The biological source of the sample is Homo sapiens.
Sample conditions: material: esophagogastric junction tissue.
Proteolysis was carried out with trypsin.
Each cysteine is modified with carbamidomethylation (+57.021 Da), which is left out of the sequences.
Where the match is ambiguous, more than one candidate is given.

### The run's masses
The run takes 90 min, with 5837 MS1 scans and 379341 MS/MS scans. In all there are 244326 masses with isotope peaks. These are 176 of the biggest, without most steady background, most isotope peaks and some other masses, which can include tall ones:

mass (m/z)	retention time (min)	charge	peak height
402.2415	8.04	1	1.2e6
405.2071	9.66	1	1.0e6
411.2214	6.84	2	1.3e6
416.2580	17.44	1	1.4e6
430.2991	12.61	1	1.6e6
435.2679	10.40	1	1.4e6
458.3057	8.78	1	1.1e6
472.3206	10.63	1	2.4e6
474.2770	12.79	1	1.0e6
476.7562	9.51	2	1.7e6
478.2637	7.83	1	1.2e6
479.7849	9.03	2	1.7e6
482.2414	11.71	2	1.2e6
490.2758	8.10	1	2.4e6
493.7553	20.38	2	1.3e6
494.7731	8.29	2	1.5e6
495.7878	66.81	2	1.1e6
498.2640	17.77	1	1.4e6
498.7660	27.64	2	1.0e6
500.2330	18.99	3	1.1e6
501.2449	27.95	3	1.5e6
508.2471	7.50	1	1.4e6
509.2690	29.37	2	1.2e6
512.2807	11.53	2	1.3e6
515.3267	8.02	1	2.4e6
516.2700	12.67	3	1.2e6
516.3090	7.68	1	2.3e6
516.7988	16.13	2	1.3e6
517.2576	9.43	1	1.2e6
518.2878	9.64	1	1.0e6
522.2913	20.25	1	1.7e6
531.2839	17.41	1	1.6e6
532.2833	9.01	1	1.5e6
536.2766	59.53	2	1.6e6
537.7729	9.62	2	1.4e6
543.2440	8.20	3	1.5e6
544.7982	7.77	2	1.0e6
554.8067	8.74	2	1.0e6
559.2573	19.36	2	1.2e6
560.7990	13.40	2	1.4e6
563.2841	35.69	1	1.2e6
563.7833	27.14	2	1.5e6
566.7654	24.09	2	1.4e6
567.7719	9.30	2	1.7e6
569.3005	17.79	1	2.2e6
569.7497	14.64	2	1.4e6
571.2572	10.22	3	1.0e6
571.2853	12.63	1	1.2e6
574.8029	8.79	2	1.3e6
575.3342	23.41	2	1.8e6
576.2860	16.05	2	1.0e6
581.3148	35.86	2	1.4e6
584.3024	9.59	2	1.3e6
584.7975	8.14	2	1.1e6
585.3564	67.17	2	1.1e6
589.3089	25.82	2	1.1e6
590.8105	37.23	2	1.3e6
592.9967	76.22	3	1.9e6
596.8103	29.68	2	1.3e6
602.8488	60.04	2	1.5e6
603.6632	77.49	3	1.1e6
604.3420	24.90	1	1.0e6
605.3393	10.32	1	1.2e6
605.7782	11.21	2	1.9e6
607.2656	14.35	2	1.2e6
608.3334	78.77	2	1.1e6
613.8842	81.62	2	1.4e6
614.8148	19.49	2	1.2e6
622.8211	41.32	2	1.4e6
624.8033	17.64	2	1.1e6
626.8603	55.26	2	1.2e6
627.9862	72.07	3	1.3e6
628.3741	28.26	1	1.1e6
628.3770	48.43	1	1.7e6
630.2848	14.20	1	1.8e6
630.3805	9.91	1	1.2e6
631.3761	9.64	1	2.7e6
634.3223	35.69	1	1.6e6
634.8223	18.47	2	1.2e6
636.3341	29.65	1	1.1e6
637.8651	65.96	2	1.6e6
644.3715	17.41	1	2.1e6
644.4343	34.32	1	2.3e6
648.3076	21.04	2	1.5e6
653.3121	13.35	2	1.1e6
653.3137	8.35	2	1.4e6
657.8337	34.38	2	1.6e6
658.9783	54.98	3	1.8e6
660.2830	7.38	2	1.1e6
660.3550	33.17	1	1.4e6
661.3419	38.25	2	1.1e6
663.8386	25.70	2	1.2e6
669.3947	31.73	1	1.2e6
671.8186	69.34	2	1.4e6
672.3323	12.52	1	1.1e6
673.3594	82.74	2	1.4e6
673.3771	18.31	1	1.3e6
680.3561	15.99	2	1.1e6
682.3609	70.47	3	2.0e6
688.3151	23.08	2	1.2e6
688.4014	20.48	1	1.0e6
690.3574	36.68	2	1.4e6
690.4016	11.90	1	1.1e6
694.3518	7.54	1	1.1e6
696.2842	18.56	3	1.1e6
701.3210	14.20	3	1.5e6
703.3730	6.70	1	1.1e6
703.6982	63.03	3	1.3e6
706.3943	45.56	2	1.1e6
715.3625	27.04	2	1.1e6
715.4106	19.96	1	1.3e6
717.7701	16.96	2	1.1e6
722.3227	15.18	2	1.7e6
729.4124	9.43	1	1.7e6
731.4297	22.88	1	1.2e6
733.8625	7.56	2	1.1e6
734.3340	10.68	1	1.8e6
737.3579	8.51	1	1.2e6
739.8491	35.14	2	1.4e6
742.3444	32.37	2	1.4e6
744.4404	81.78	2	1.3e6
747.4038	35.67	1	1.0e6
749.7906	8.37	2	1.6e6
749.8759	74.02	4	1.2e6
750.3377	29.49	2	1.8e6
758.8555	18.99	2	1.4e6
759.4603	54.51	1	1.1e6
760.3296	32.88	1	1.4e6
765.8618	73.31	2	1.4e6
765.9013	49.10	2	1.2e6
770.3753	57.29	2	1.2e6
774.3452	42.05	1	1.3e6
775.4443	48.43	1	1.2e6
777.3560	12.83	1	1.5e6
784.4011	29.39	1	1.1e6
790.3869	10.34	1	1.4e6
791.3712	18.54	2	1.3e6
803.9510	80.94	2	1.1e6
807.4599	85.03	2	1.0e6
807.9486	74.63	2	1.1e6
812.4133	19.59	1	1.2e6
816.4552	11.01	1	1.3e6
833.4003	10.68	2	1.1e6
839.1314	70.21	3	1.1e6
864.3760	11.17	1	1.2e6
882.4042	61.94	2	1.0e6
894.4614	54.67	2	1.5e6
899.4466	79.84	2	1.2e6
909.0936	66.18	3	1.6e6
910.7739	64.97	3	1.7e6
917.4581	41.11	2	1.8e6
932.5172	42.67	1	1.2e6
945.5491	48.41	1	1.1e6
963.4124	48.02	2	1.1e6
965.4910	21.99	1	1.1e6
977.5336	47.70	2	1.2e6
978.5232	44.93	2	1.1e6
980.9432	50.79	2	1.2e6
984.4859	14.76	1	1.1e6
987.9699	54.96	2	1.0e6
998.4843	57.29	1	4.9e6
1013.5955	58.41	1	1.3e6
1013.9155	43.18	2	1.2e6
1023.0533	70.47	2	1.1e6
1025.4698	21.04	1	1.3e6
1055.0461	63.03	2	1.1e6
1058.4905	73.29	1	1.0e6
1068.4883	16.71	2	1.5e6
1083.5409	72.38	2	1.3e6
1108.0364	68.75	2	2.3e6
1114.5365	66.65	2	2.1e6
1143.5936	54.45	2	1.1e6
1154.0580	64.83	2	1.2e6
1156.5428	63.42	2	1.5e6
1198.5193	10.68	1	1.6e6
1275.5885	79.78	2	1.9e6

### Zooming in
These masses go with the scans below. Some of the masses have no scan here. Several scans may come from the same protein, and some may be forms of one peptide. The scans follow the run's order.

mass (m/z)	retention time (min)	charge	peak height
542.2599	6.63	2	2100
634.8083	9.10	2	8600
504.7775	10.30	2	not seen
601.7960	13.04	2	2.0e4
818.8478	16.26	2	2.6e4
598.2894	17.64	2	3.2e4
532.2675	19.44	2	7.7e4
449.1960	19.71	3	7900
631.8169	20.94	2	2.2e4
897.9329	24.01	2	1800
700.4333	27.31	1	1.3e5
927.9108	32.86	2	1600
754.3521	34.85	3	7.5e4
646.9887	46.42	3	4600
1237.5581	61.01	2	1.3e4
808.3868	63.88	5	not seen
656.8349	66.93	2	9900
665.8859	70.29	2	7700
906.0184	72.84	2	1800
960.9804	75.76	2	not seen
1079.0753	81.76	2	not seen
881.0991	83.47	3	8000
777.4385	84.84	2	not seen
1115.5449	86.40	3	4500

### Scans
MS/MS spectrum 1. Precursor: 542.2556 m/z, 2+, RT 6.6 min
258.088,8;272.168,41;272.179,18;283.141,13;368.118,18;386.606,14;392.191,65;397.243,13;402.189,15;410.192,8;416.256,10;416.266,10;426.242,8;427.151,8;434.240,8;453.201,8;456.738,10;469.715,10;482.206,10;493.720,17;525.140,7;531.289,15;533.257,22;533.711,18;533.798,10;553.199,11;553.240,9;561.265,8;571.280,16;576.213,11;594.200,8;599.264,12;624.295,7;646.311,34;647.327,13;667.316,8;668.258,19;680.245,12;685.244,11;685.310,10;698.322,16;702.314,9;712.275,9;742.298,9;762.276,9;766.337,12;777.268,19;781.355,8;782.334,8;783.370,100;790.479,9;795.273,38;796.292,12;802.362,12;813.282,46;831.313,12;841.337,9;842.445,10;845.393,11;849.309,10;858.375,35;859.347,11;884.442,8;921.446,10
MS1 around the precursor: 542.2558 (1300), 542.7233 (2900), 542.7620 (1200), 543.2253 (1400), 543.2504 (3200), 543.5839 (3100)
Ions assigned: 416.266 (y(3)+ +LQR); 531.289 (y(4)+ +D); 646.311 (y(5)+ +D); 783.370 (y(6)+ +H); 392.191 (y(6)++); 553.240 (b(5)+); 668.258 (b(6)+ +D); 781.355 (b(7)+ +L); 766.337 (y(6)-NH3+); 283.141 (b(3)-H2O+); 533.257 (p-H2O++); 368.118 (internal HDD)
Peptide call: GDKHDDLQR, probability 0.99
Source protein: Replication termination factor 2 (RTF2, Q9BY42)

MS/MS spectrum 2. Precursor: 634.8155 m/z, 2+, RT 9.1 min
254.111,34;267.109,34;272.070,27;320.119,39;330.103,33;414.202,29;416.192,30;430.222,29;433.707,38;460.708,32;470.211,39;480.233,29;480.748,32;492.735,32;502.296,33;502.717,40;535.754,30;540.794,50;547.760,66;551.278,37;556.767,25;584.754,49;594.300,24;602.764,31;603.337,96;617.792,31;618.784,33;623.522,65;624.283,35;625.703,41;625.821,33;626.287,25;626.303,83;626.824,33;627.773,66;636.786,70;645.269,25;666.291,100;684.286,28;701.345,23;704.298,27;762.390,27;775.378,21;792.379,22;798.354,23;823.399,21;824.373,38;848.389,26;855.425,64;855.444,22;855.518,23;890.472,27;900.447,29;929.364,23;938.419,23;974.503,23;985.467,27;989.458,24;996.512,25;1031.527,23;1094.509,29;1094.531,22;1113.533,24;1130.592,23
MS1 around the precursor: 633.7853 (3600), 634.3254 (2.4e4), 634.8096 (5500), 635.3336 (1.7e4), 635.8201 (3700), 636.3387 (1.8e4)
Ions assigned: 603.337 (y(5)+); 855.425 (y(7)+ +HD); 492.735 (y(8)++ +E); 556.767 (y(9)++ +Q); 414.202 (b(3)+ +RQE); 666.291 (b(5)+ +HD); 433.707 (b(7)++ +IS); 1094.531 (b(9)+ +LD); 547.760 (b(9)++); 701.345 (y(6)-NH3+); 848.389 (b(7)-H2O+); 625.821 (p-H2O++); 626.303 (p-NH3++)
Peptide call: RQEHDISLDR, probability 0.99
Source protein: Symplekin (SYMPK, Q92797)

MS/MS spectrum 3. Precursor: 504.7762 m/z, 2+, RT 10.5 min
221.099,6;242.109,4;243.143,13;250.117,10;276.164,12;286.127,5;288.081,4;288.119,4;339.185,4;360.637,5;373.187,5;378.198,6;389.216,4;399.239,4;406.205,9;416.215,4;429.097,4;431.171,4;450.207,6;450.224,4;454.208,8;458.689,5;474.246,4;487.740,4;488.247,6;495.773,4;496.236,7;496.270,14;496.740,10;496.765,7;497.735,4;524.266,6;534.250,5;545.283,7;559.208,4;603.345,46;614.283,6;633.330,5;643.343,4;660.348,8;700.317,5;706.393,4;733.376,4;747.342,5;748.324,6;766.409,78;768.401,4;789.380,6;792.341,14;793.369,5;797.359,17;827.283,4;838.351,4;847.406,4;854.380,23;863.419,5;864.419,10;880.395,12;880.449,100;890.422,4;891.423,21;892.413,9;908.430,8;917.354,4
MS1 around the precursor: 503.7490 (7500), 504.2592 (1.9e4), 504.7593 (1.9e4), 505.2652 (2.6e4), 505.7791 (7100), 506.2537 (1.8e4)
Ions assigned: 276.164 (y(2)+ +TR); 603.345 (y(5)+ +VEV); 766.409 (y(6)+ +Y); 880.449 (y(7)+ +N); 243.143 (b(2)+ +KN); 406.205 (b(3)+ +Y); 733.376 (b(6)+ +VEV); 863.419 (y(7)-NH3+); 488.247 (b(4)-NH3+); 495.773 (p-H2O++); 496.270 (p-NH3++)
Peptide call: KNYVEVTR, probability 0.85
Source protein: Metaxin-1 (MTX1, Q13505)

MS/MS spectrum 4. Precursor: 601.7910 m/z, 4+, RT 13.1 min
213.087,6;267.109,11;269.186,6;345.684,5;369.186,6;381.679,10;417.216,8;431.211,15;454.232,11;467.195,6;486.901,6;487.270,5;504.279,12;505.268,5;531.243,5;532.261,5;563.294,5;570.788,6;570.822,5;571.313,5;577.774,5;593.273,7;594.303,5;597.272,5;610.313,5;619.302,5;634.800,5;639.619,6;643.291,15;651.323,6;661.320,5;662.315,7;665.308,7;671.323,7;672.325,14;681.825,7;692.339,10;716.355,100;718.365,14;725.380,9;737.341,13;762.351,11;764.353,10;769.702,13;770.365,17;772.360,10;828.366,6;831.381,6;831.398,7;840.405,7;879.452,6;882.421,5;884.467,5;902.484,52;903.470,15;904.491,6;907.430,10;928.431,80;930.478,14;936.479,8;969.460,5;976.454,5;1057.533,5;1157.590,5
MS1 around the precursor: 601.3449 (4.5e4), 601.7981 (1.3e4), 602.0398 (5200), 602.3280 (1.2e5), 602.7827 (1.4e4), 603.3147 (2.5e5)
Ions assigned: 692.339 (y(6)+); 532.261 (y(10)++); 610.313 (y(11)++ +R); 907.430 (b(7)+); 593.273 (b(9)++ +YD); 671.323 (b(10)++ +R); 662.315 (b(10)-H2O++)
Peptide call: [Acetyl]-MFLTRSEYDRGVNTFSPEGR, probability 0.60
Source protein: Proteasome subunit alpha type-5 (PSMA5, P28066), if the peptide is right

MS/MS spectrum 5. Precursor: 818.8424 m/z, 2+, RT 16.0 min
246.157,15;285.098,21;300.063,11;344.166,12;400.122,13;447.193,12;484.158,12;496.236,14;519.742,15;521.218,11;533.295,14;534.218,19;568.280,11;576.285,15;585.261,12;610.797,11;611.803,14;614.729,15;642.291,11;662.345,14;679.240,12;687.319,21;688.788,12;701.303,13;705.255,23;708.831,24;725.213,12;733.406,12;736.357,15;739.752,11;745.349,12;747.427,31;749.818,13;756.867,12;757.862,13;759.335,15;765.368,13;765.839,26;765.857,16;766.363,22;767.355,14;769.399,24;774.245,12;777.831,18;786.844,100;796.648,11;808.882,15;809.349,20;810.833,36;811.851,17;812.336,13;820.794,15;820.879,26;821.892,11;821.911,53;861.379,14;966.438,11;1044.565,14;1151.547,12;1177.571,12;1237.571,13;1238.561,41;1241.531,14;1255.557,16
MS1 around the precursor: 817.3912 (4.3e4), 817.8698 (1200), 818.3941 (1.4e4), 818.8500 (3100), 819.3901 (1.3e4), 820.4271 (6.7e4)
Ions assigned: 246.157 (y(2)+ +AR); 521.218 (y(4)+ +CD); 1237.571 (y(11)+); 285.098 (b(2)+ +HM[Oxidation]); 400.122 (b(3)+ +D); 786.844 (p-CH4SO++)
Peptide call: HM[Oxidation]DPSGTFVQCDAR, probability 0.35
Source protein: Proteasome subunit alpha type-5 (PSMA5, P28066), if the peptide is right

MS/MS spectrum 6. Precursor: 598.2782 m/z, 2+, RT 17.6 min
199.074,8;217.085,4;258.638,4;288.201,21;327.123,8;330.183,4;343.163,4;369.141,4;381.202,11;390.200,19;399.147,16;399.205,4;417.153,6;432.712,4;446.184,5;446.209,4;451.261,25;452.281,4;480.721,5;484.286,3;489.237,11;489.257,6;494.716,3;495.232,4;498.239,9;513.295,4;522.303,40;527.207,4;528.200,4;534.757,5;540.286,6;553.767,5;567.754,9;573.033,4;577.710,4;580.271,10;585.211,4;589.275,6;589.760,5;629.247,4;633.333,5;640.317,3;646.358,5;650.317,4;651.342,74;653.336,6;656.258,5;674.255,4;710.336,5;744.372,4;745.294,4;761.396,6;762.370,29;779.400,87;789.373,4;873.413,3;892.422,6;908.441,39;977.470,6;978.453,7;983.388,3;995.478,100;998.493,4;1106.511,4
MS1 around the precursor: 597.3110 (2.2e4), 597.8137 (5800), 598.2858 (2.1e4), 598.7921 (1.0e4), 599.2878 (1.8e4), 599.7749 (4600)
Ions assigned: 288.201 (y(2)+ +LR); 451.261 (y(3)+ +Y); 522.303 (y(4)+ +A); 651.342 (y(5)+ +E); 779.400 (y(6)+ +Q); 390.200 (y(6)++); 908.441 (y(7)+ +E); 995.478 (y(8)+ +S); 498.239 (y(8)++); 417.153 (b(4)+); 674.255 (b(6)+ +QE); 745.294 (b(7)+ +A); 633.333 (y(5)-H2O+); 761.396 (y(6)-H2O+); 762.370 (y(6)-NH3+); 381.202 (y(6)-H2O++); 446.209 (y(7)-NH3++); 977.470 (y(8)-H2O+); 978.453 (y(8)-NH3+); 489.237 (y(8)-H2O++); 1106.511 (y(9)-H2O+); 399.147 (b(4)-H2O+); 527.207 (b(5)-H2O+); 589.275 (p-H2O++); 589.760 (p-NH3++)
Peptide call: AESEQEAYLR, probability 0.99
Source protein: Diablo IAP-binding mitochondrial protein (DIABLO, Q9NR28)

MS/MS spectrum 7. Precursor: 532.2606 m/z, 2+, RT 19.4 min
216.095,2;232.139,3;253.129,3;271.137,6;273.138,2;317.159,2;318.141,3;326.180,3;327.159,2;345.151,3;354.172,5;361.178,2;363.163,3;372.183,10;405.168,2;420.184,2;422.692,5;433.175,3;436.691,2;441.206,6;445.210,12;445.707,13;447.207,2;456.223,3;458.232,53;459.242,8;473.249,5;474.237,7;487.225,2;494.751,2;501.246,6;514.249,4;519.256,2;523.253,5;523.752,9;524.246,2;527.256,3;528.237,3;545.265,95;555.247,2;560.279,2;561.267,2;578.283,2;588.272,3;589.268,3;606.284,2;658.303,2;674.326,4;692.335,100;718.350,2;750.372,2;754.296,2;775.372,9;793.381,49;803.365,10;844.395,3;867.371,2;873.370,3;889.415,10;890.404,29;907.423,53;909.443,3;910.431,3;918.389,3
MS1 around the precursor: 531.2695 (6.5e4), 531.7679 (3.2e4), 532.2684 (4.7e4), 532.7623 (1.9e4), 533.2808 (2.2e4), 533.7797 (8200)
Ions assigned: 232.139 (y(2)+ +GR); 361.178 (y(3)+ +E); 458.232 (y(4)+ +P); 545.265 (y(5)+ +S); 273.138 (y(5)++); 692.335 (y(6)+ +F); 793.381 (y(7)+ +T); 907.423 (y(8)+ +N); 271.137 (b(3)+ +GVN); 372.183 (b(4)+ +T); 519.256 (b(5)+ +F); 606.284 (b(6)+ +S); 889.415 (b(9)+ +PEG); 441.206 (y(4)-NH3+); 527.256 (y(5)-H2O+); 528.237 (y(5)-NH3+); 674.326 (y(6)-H2O+); 775.372 (y(7)-H2O+); 890.404 (y(8)-NH3+); 445.210 (y(8)-H2O++); 445.707 (y(8)-NH3++); 494.751 (y(9)-H2O++); 253.129 (b(3)-H2O+); 354.172 (b(4)-H2O+); 501.246 (b(5)-H2O+); 588.272 (b(6)-H2O+); 589.268 (b(6)-NH3+); 523.253 (p-H2O++); 523.752 (p-NH3++); 216.095 (internal NT); 363.163 (internal NTF)
Peptide call: GVNTFSPEGR, probability 0.99
Source protein: Proteasome subunit alpha type-5 (PSMA5, P28066)

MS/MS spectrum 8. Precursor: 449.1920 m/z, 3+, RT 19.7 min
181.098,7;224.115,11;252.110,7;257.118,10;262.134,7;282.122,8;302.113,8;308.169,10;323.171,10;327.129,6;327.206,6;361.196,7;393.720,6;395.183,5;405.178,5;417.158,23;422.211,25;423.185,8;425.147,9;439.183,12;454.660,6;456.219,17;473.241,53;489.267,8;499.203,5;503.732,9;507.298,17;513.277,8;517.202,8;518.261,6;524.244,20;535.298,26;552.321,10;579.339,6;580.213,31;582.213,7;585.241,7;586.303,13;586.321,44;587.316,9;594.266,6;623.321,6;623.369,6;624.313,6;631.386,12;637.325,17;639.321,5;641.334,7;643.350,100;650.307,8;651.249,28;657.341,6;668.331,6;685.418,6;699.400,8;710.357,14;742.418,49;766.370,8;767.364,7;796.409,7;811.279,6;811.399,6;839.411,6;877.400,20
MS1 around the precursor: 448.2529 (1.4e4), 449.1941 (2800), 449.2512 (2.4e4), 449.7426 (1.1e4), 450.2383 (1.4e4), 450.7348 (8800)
Ions assigned: 580.213 (y(4)+); 651.249 (y(5)+ +A); 811.279 (y(6)+ +C); 308.169 (b(3)+ +GLH); 422.211 (b(4)+ +N); 535.298 (b(5)+ +L); 507.298 (a(5)+); 425.147 (internal YCT)
Peptide call: GLHNLCAYCTH, probability 0.99
Source protein: Metaxin-1 (MTX1, Q13505)

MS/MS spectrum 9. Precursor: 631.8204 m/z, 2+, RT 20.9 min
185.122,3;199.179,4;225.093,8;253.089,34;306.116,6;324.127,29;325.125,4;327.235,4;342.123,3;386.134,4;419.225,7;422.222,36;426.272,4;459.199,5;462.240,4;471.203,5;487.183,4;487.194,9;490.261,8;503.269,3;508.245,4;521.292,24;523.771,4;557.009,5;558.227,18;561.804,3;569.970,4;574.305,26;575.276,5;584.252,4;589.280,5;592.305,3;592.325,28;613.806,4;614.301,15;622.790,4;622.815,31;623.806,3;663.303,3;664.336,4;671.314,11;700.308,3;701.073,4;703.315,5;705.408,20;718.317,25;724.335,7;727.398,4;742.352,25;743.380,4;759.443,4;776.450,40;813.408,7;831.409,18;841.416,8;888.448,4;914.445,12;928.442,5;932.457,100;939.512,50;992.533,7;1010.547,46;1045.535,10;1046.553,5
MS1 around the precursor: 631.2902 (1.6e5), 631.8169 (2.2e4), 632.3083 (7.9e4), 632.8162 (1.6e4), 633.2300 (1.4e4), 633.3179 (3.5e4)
Ions assigned: 422.222 (y(4)+); 521.292 (y(5)+ +V); 592.325 (y(6)+ +A); 705.408 (y(7)+ +L); 776.450 (y(8)+ +A); 939.512 (y(9)+ +Y); 1010.547 (y(10)+ +A); 574.305 (y(11)++ +H); 253.089 (b(2)+ +DH); 324.127 (b(3)+ +A); 487.194 (b(4)+ +Y); 558.227 (b(5)+ +A); 671.314 (b(6)+ +L); 742.352 (b(7)+ +A); 841.416 (b(8)+ +V); 928.442 (b(9)+ +S); 508.245 (b(10)++ +S); 992.533 (y(10)-H2O+); 306.116 (b(3)-H2O+); 724.335 (b(7)-H2O+); 459.199 (a(4)+); 622.815 (p-H2O++); 419.225 (internal AYAL)
Peptide call: DHAYALAVSSTK, probability 0.99
Source protein: 3-oxoacyl-[acyl-carrier-protein] synthase, mitochondrial (OXSM, Q9NWU1)

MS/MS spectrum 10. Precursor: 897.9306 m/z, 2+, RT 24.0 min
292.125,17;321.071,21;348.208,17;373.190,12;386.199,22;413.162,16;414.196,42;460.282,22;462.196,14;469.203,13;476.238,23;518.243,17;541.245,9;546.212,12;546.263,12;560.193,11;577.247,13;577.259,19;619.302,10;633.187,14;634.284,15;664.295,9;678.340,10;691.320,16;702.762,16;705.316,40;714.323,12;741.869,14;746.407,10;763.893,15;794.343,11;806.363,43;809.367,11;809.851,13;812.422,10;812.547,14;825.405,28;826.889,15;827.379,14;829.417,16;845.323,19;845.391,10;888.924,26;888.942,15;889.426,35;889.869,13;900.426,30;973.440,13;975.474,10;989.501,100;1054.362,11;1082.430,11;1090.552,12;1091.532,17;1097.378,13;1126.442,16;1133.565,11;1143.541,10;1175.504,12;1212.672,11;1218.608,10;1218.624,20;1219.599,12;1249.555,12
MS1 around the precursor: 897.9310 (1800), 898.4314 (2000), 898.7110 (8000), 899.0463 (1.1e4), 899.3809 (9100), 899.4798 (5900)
Ions assigned: 460.282 (y(4)+); 746.407 (y(7)+ +QAS); 989.501 (y(10)+ +GAD); 1090.552 (y(11)+ +T); 1218.608 (y(12)+ +Q); 826.889 (y(16)++); 414.196 (b(5)+); 577.259 (b(6)+ +Y); 705.316 (b(7)+ +Q); 806.363 (b(8)+ +T); 845.391 (b(9)-H2O+); 386.199 (a(5)+); 888.924 (p-H2O++); 889.426 (p-NH3++)
Peptide call: AAEAAYQTGADQASITAR, probability 0.75
Source protein: Diablo IAP-binding mitochondrial protein (DIABLO, Q9NR28), if the peptide is right

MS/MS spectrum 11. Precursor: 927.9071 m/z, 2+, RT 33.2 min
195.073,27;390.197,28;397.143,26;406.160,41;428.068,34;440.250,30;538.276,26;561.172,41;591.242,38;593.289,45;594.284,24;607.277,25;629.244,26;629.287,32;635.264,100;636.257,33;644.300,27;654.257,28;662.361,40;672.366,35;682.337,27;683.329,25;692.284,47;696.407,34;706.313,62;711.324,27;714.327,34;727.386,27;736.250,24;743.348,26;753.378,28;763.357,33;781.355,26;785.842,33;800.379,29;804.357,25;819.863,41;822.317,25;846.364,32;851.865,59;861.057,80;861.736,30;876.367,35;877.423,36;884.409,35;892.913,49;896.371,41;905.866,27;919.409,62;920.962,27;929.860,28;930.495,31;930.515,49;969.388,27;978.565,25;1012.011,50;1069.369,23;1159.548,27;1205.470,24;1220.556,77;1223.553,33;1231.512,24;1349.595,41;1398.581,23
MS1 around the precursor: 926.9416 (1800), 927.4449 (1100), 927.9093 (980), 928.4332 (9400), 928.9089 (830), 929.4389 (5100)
Ions assigned: 593.289 (y(5)+); 781.355 (y(7)+ +GM); 896.371 (y(8)+ +D); 1220.556 (y(12)+); 1349.595 (y(13)+ +E); 635.264 (b(5)+); 692.284 (b(6)+ +G); 846.364 (b(8)+ +PG); 706.313 (y(6)-H2O+); 919.409 (p-NH3++)
Peptide call: FTQEEGPGIDGMTTSER, probability 0.85
Source protein: Symplekin (SYMPK, Q92797)

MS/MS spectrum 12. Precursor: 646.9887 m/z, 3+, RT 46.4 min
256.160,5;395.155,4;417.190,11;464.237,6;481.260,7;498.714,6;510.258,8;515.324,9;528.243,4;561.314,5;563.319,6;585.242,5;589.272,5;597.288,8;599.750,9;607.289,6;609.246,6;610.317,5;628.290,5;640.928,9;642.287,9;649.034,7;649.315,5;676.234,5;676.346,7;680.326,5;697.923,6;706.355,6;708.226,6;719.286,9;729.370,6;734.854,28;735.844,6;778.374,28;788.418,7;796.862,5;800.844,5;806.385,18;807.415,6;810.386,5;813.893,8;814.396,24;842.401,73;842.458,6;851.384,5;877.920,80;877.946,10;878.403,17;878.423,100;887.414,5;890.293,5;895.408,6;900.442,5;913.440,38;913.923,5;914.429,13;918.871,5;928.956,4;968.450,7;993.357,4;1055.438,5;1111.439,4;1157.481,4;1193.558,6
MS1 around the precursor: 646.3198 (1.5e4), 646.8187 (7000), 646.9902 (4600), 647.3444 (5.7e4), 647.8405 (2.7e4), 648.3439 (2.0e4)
Ions assigned: 561.314 (y(4)+); 676.346 (y(5)+ +D); 968.450 (y(7)+ +YE); 706.355 (y(11)++); 734.854 (y(12)++ +G); 778.374 (y(13)++ +S); 813.893 (y(14)++ +A); 842.401 (y(15)++ +G); 877.920 (y(16)++ +A); 913.440 (y(17)++ +A); 1193.558 (y(9)-H2O+); 878.423 (y(16)++ isotope)
Peptide call: LAAGASGSLDKYEDCLIR, probability 0.99
Source protein: Symplekin (SYMPK, Q92797)

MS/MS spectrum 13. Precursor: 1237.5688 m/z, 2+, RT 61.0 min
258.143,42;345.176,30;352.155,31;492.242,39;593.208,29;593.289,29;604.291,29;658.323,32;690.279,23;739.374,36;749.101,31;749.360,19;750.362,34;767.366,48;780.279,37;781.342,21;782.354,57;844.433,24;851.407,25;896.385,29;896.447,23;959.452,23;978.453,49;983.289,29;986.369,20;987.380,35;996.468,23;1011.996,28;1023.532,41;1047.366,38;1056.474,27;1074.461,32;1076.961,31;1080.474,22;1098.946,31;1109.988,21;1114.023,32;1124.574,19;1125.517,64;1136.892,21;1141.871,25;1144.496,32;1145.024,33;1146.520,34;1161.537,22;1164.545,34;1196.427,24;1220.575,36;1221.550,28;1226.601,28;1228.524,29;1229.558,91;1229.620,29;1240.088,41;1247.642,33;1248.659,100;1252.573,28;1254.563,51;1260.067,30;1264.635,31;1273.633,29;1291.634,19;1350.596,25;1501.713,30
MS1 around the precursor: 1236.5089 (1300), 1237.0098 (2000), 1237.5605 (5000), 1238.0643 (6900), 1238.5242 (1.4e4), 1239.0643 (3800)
Compared with scan 11, this peptide measures about 619.32 Da heavier. Recurring here: scan 11's y(5)+, y(7)+, y(8)+ and y(12)+. Shifted by that mass: that scan's b(5)+ to 1254.563 (b(11)+ here).
Ions assigned: 492.242 (y(4)+); 593.289 (y(5)+ +T); 781.342 (y(7)+ +GM); 896.385 (y(8)+ +D); 1220.575 (y(12)+); 1144.496 (y(21)++); 258.143 (b(3)+ +SVA); 345.176 (b(4)+ +S); 767.366 (b(7)+ +QFF); 996.468 (b(9)+ +TQ); 1125.517 (b(10)+ +E); 1254.563 (b(11)+ +E); 1146.520 (y(11)-NH3+); 1056.474 (y(19)-H2O++); 749.360 (b(7)-H2O+); 851.407 (b(8)-NH3+); 978.453 (b(9)-H2O+); 739.374 (a(7)+)
Peptide call: SVASQFFTQEEGPGIDGMTTSER, probability 0.99
Source protein: Symplekin (SYMPK, Q92797)

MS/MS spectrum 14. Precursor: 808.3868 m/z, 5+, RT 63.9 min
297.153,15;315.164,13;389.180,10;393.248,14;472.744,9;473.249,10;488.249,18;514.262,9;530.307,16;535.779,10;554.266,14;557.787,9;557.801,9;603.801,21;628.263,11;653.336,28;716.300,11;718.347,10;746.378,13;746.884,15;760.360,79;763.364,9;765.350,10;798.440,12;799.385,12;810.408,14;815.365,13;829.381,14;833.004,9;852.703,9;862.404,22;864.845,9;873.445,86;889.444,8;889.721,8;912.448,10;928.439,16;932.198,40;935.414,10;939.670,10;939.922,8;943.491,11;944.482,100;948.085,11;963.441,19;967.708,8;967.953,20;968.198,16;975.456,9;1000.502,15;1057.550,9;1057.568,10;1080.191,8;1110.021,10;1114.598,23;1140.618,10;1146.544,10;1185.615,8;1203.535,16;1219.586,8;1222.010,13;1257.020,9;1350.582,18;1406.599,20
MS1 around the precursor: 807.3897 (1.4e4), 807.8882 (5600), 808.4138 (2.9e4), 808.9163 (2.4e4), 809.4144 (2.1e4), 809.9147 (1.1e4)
Ions assigned: -
Peptide call: none found

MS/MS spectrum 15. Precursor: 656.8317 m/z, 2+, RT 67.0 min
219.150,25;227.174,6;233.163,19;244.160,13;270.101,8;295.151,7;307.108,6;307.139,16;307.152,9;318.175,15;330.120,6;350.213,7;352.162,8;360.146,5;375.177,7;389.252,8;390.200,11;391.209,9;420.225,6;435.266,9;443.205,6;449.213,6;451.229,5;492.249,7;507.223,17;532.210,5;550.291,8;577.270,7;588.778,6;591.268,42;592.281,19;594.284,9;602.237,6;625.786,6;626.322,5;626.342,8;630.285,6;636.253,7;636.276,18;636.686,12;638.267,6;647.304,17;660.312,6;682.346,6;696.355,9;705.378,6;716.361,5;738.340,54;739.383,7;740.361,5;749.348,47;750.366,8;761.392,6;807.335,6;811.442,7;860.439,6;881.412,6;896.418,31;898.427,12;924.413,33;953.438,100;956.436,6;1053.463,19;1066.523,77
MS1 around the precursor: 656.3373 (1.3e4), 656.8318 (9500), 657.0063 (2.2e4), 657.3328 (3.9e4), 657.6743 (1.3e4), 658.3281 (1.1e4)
Ions assigned: 507.223 (y(4)+); 749.348 (y(6)+ +IE); 375.177 (y(6)++); 896.418 (y(7)+ +F); 953.438 (y(8)+ +G); 1066.523 (y(9)+ +I); 219.150 (a(2)+); 390.200 (internal FIE)
Peptide call: FVIGFIEEACK, probability 0.99
Source protein: Symplekin (SYMPK, Q92797)

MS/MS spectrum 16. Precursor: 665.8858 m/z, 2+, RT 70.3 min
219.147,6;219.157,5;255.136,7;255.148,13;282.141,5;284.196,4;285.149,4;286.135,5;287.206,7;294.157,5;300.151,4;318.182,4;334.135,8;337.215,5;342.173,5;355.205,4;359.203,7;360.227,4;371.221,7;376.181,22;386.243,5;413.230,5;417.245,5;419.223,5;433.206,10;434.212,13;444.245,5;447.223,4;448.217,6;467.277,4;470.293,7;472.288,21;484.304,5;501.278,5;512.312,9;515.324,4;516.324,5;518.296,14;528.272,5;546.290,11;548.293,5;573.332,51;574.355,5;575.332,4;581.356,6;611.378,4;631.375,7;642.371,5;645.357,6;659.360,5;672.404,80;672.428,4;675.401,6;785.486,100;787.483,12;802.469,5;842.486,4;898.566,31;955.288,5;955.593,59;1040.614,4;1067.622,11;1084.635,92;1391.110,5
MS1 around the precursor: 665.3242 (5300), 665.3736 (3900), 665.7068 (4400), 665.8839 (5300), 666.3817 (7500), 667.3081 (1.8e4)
Ions assigned: 359.203 (y(3)+ +SPR); 472.288 (y(4)+ +L); 573.332 (y(5)+ +T); 672.404 (y(6)+ +V); 785.486 (y(7)+ +I); 898.566 (y(8)+ +L); 955.593 (y(9)+ +G); 1084.635 (y(10)+ +E); 376.181 (b(3)+ +FVE); 433.206 (b(4)+ +G); 546.290 (b(5)+ +L); 255.148 (y(2)-NH3+); 342.173 (y(3)-NH3+); 1067.622 (y(10)-NH3+); 528.272 (b(5)-H2O+); 219.147 (a(2)+); 518.296 (a(5)+); 284.196 (internal GLI)
Peptide call: FVEGLIVTLSPR, probability 0.99
Source protein: Symplekin (SYMPK, Q92797)

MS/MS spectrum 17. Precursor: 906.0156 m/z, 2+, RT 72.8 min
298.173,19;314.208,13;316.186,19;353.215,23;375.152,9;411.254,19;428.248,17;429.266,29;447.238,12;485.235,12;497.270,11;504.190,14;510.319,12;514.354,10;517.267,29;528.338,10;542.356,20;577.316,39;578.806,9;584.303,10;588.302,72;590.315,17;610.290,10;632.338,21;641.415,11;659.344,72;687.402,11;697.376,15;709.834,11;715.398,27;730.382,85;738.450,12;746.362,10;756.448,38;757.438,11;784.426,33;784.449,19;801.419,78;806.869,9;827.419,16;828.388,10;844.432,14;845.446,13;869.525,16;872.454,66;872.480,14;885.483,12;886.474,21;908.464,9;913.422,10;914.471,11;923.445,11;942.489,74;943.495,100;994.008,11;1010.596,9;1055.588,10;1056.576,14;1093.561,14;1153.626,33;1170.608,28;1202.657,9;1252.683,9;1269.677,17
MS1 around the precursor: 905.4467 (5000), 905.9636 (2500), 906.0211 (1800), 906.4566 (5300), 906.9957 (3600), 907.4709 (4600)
Ions assigned: 784.426 (y(7)+); 885.483 (y(8)+ +T); 942.489 (y(9)+ +G); 1055.588 (y(10)+ +L); 1170.608 (y(11)+ +D); 1269.677 (y(12)+ +V); 316.186 (b(3)+ +ITT); 429.266 (b(4)+ +L); 542.356 (b(5)+ +L); 641.415 (b(6)+ +V); 756.448 (b(7)+ +D); 869.525 (b(8)+ +L); 298.173 (b(3)-H2O+); 411.254 (b(4)-H2O+); 738.450 (b(7)-H2O+)
Peptide call: ITTLLVDLGTPQAEIAR, probability 0.99
Source protein: Symplekin (SYMPK, Q92797)

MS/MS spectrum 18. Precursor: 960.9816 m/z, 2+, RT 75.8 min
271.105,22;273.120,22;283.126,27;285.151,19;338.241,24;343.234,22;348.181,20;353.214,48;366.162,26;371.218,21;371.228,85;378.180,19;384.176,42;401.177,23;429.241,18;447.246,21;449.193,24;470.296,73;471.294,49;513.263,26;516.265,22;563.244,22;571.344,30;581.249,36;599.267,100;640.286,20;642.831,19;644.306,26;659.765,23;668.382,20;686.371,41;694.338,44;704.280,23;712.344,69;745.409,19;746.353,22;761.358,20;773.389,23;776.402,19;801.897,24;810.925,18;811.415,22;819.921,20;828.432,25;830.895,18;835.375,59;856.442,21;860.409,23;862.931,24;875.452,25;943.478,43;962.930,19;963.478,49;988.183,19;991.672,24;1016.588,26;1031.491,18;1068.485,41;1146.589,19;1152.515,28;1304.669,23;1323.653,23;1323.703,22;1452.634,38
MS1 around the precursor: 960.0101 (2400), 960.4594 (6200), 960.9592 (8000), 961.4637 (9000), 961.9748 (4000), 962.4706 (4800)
Ions assigned: 283.126 (y(2)+ +TY); 384.176 (y(3)+ +T); 599.267 (y(5)+ +SQ); 712.344 (y(6)+ +L); 371.228 (b(4)+); 470.296 (b(5)+ +V); 571.344 (b(6)+ +T); 686.371 (b(7)+ +D); 366.162 (y(3)-H2O+); 694.338 (y(6)-H2O+); 353.214 (b(4)-H2O+); 856.442 (b(9)-H2O+); 943.478 (b(10)-H2O+); 1304.669 (b(13)-H2O+); 343.234 (a(4)+)
Peptide call: AVSLVTDSTSTFLSQTTY, probability 0.99
Source protein: Diablo IAP-binding mitochondrial protein (DIABLO, Q9NR28)

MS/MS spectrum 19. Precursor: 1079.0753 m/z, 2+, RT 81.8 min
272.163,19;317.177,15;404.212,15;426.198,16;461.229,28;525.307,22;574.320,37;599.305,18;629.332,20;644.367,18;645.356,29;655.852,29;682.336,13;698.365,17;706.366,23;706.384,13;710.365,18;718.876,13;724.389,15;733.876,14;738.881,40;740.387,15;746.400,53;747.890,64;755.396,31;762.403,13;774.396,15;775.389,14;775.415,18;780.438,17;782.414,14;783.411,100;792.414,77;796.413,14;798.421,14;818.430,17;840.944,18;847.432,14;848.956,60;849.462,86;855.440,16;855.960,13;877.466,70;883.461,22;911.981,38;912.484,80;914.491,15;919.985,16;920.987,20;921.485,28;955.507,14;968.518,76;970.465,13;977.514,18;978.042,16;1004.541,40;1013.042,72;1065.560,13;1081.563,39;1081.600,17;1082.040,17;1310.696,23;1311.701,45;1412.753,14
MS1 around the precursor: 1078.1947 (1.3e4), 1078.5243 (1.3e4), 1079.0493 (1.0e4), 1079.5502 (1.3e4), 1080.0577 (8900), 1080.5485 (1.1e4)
Ions assigned: 317.177 (y(3)+ +LAN); 404.212 (y(4)+ +S); 461.229 (y(5)+ +G); 574.320 (y(6)+ +L); 645.356 (y(7)+ +A); 746.400 (y(8)+ +T); 796.413 (b(7)+); 883.461 (b(8)+ +S); 970.465 (b(9)+ +S); 599.305 (b(11)++ +IN); 1310.696 (b(12)+ +L); 655.852 (b(12)++); 706.366 (b(13)++ +T); 792.414 (b(15)++ +TA); 848.956 (b(16)++ +L); 877.466 (b(17)++ +G); 920.987 (b(18)++ +S); 977.514 (b(19)++ +L); 1013.042 (b(20)++ +A); 1065.560 (b(10)-H2O+); 747.890 (b(14)-H2O++); 783.411 (b(15)-H2O++); 911.981 (b(18)-H2O++); 912.484 (b(18)-NH3++); 968.518 (b(19)-H2O++); 1004.541 (b(20)-NH3++); 849.462 (b(16)++ isotope); 921.485 (b(18)++ isotope)
Peptide call: FMVHPAISSINLTTALGSLAN, probability 0.99
Source protein: Symplekin (SYMPK, Q92797)

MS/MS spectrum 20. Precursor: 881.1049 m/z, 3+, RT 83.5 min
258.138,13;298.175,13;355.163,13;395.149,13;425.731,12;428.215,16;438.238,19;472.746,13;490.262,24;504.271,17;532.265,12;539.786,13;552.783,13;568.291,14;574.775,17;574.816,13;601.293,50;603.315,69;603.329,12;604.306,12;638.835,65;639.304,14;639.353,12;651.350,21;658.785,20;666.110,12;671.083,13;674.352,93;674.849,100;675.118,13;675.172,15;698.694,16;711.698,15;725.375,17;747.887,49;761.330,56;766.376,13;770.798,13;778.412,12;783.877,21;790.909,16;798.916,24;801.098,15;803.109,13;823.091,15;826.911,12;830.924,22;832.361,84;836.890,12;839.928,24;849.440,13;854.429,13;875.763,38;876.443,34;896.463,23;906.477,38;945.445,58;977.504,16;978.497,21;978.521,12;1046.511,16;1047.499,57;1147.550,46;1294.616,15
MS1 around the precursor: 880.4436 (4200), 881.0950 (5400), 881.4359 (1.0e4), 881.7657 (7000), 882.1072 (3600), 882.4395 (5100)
Ions assigned: 438.238 (y(3)+ +YQK); 601.293 (y(4)+ +Y); 761.330 (y(5)+ +C); 832.361 (y(6)+ +A); 945.445 (y(7)+ +L); 1046.511 (y(8)+ +T); 1147.550 (y(9)+ +T); 1294.616 (y(10)+ +F); 778.412 (b(9)+); 906.477 (b(11)+ +AG); 977.504 (b(12)+ +A); 603.315 (b(14)++ +VE); 638.835 (b(15)++ +A); 674.352 (b(16)++ +A); 747.887 (b(17)++ +F); 639.304 (y(10)-NH3++); 839.928 (b(19)-H2O++); 896.463 (b(20)-H2O++); 674.849 (b(16)++ isotope)
Peptide call: GATGHLLGAAGAVEAAFTTLACYYQK, probability 0.99
Source protein: 3-oxoacyl-[acyl-carrier-protein] synthase, mitochondrial (OXSM, Q9NWU1)

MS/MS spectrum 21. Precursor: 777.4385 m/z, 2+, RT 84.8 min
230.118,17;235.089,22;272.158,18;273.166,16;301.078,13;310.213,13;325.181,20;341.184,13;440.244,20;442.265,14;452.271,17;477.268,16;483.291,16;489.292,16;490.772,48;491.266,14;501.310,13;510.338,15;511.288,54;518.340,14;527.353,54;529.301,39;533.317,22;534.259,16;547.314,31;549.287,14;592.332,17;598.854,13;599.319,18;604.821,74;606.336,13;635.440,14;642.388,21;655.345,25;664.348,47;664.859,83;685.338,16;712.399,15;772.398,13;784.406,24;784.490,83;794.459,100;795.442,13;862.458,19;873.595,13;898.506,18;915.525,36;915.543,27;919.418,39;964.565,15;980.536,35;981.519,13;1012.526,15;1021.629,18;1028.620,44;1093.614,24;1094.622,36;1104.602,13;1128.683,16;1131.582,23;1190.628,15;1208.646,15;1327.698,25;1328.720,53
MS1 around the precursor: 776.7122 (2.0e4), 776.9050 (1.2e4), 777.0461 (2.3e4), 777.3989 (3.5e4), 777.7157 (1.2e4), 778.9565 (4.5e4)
Ions assigned: 235.089 (y(2)+ +DT); 534.259 (y(4)+ +WI); 919.418 (y(7)+ +HTF); 1131.582 (y(9)+ +LV); 1327.698 (y(11)+ +PV); 664.348 (y(11)++); 635.440 (b(6)+); 655.345 (y(11)-H2O++)
Peptide call: LLPVLVHTFWIDT, probability 0.45
Source protein: Metaxin-1 (MTX1, Q13505), if the peptide is right

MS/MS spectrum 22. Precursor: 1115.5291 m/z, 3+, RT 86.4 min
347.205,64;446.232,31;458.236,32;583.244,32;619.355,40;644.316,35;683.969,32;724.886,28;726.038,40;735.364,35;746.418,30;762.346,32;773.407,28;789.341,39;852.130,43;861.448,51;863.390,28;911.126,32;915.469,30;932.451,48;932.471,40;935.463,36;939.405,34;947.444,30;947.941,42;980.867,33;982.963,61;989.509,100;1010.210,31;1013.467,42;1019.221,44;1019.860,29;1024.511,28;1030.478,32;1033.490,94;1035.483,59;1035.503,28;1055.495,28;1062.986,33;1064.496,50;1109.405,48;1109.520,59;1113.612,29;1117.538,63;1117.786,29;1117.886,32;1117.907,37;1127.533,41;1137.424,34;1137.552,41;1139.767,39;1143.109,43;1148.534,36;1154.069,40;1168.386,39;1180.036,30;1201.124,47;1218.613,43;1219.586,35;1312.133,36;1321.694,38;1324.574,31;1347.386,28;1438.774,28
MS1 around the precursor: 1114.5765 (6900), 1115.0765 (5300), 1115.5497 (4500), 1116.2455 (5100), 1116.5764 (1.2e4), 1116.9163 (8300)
Ions assigned: 347.205 (y(3)+ +TAR); 746.418 (y(7)+); 861.448 (y(8)+ +D); 932.471 (y(9)+ +A); 989.509 (y(10)+ +G); 1218.613 (y(12)+ +QT); 762.346 (b(6)+); 863.390 (b(7)+ +T); 1033.490 (b(9)+ +AV); 915.469 (y(9)-NH3+); 458.236 (y(9)-NH3++); 1062.986 (y(21)-NH3++); 1109.520 (p-H2O+++)
Peptide call: LETTWMTAVGLSEMAAEAAYQTGADQASITAR, probability 0.90
Source protein: Diablo IAP-binding mitochondrial protein (DIABLO, Q9NR28)

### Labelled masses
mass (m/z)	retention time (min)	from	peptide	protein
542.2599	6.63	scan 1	GDKHDDLQR	RTF2
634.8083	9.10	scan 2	RQEHDISLDR	SYMPK
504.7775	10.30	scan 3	KNYVEVTR	MTX1
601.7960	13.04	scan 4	[Acetyl]-MFLTRSEYDRGVNTFSPEGR (uncertain)	PSMA5, if the peptide is right
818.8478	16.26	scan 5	HM[Oxidation]DPSGTFVQCDAR (only a guess)	PSMA5, if the peptide is right
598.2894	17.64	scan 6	AESEQEAYLR	DIABLO
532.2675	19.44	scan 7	GVNTFSPEGR	PSMA5
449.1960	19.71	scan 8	GLHNLCAYCTH	MTX1
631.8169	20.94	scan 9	DHAYALAVSSTK	OXSM
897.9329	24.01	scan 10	AAEAAYQTGADQASITAR (uncertain)	DIABLO, if the peptide is right
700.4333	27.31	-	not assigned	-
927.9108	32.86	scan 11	FTQEEGPGIDGMTTSER	SYMPK
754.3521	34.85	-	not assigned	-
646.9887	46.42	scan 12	LAAGASGSLDKYEDCLIR	SYMPK
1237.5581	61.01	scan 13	SVASQFFTQEEGPGIDGMTTSER	SYMPK
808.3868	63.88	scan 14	not assigned	-
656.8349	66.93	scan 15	FVIGFIEEACK	SYMPK
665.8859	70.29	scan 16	FVEGLIVTLSPR	SYMPK
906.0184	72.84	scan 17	ITTLLVDLGTPQAEIAR	SYMPK
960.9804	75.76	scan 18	AVSLVTDSTSTFLSQTTY	DIABLO
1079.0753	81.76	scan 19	FMVHPAISSINLTTALGSLAN	SYMPK
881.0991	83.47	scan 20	GATGHLLGAAGAVEAAFTTLACYYQK	OXSM
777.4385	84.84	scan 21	LLPVLVHTFWIDT (only a guess)	MTX1, if the peptide is right
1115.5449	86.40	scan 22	LETTWMTAVGLSEMAAEAAYQTGADQASITAR	DIABLO

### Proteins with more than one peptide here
- Scans 2, 11, 12, 13, 15, 16, 17 and 19: 8 peptides of Symplekin (SYMPK, Q92797). These scans cover residues 13-35, 91-101, 186-197, 206-215, 242-262, 321-337 and 631-648 of its 1274 residues.
- Scans 3 and 8: 2 peptides of Metaxin-1 (MTX1, Q13505). These scans cover residues 266-273 and 375-385 of its 466 residues. Scan 21 may belong here too.
- Scans 6, 18 and 22: 3 peptides of Diablo IAP-binding mitochondrial protein (DIABLO, Q9NR28). These scans cover residues 77-94, 153-184 and 228-237 of its 239 residues. Scan 10 may belong here too.
- Scans 9 and 20: 2 peptides of 3-oxoacyl-[acyl-carrier-protein] synthase, mitochondrial (OXSM, Q9NWU1). These scans cover residues 369-406 of its 459 residues.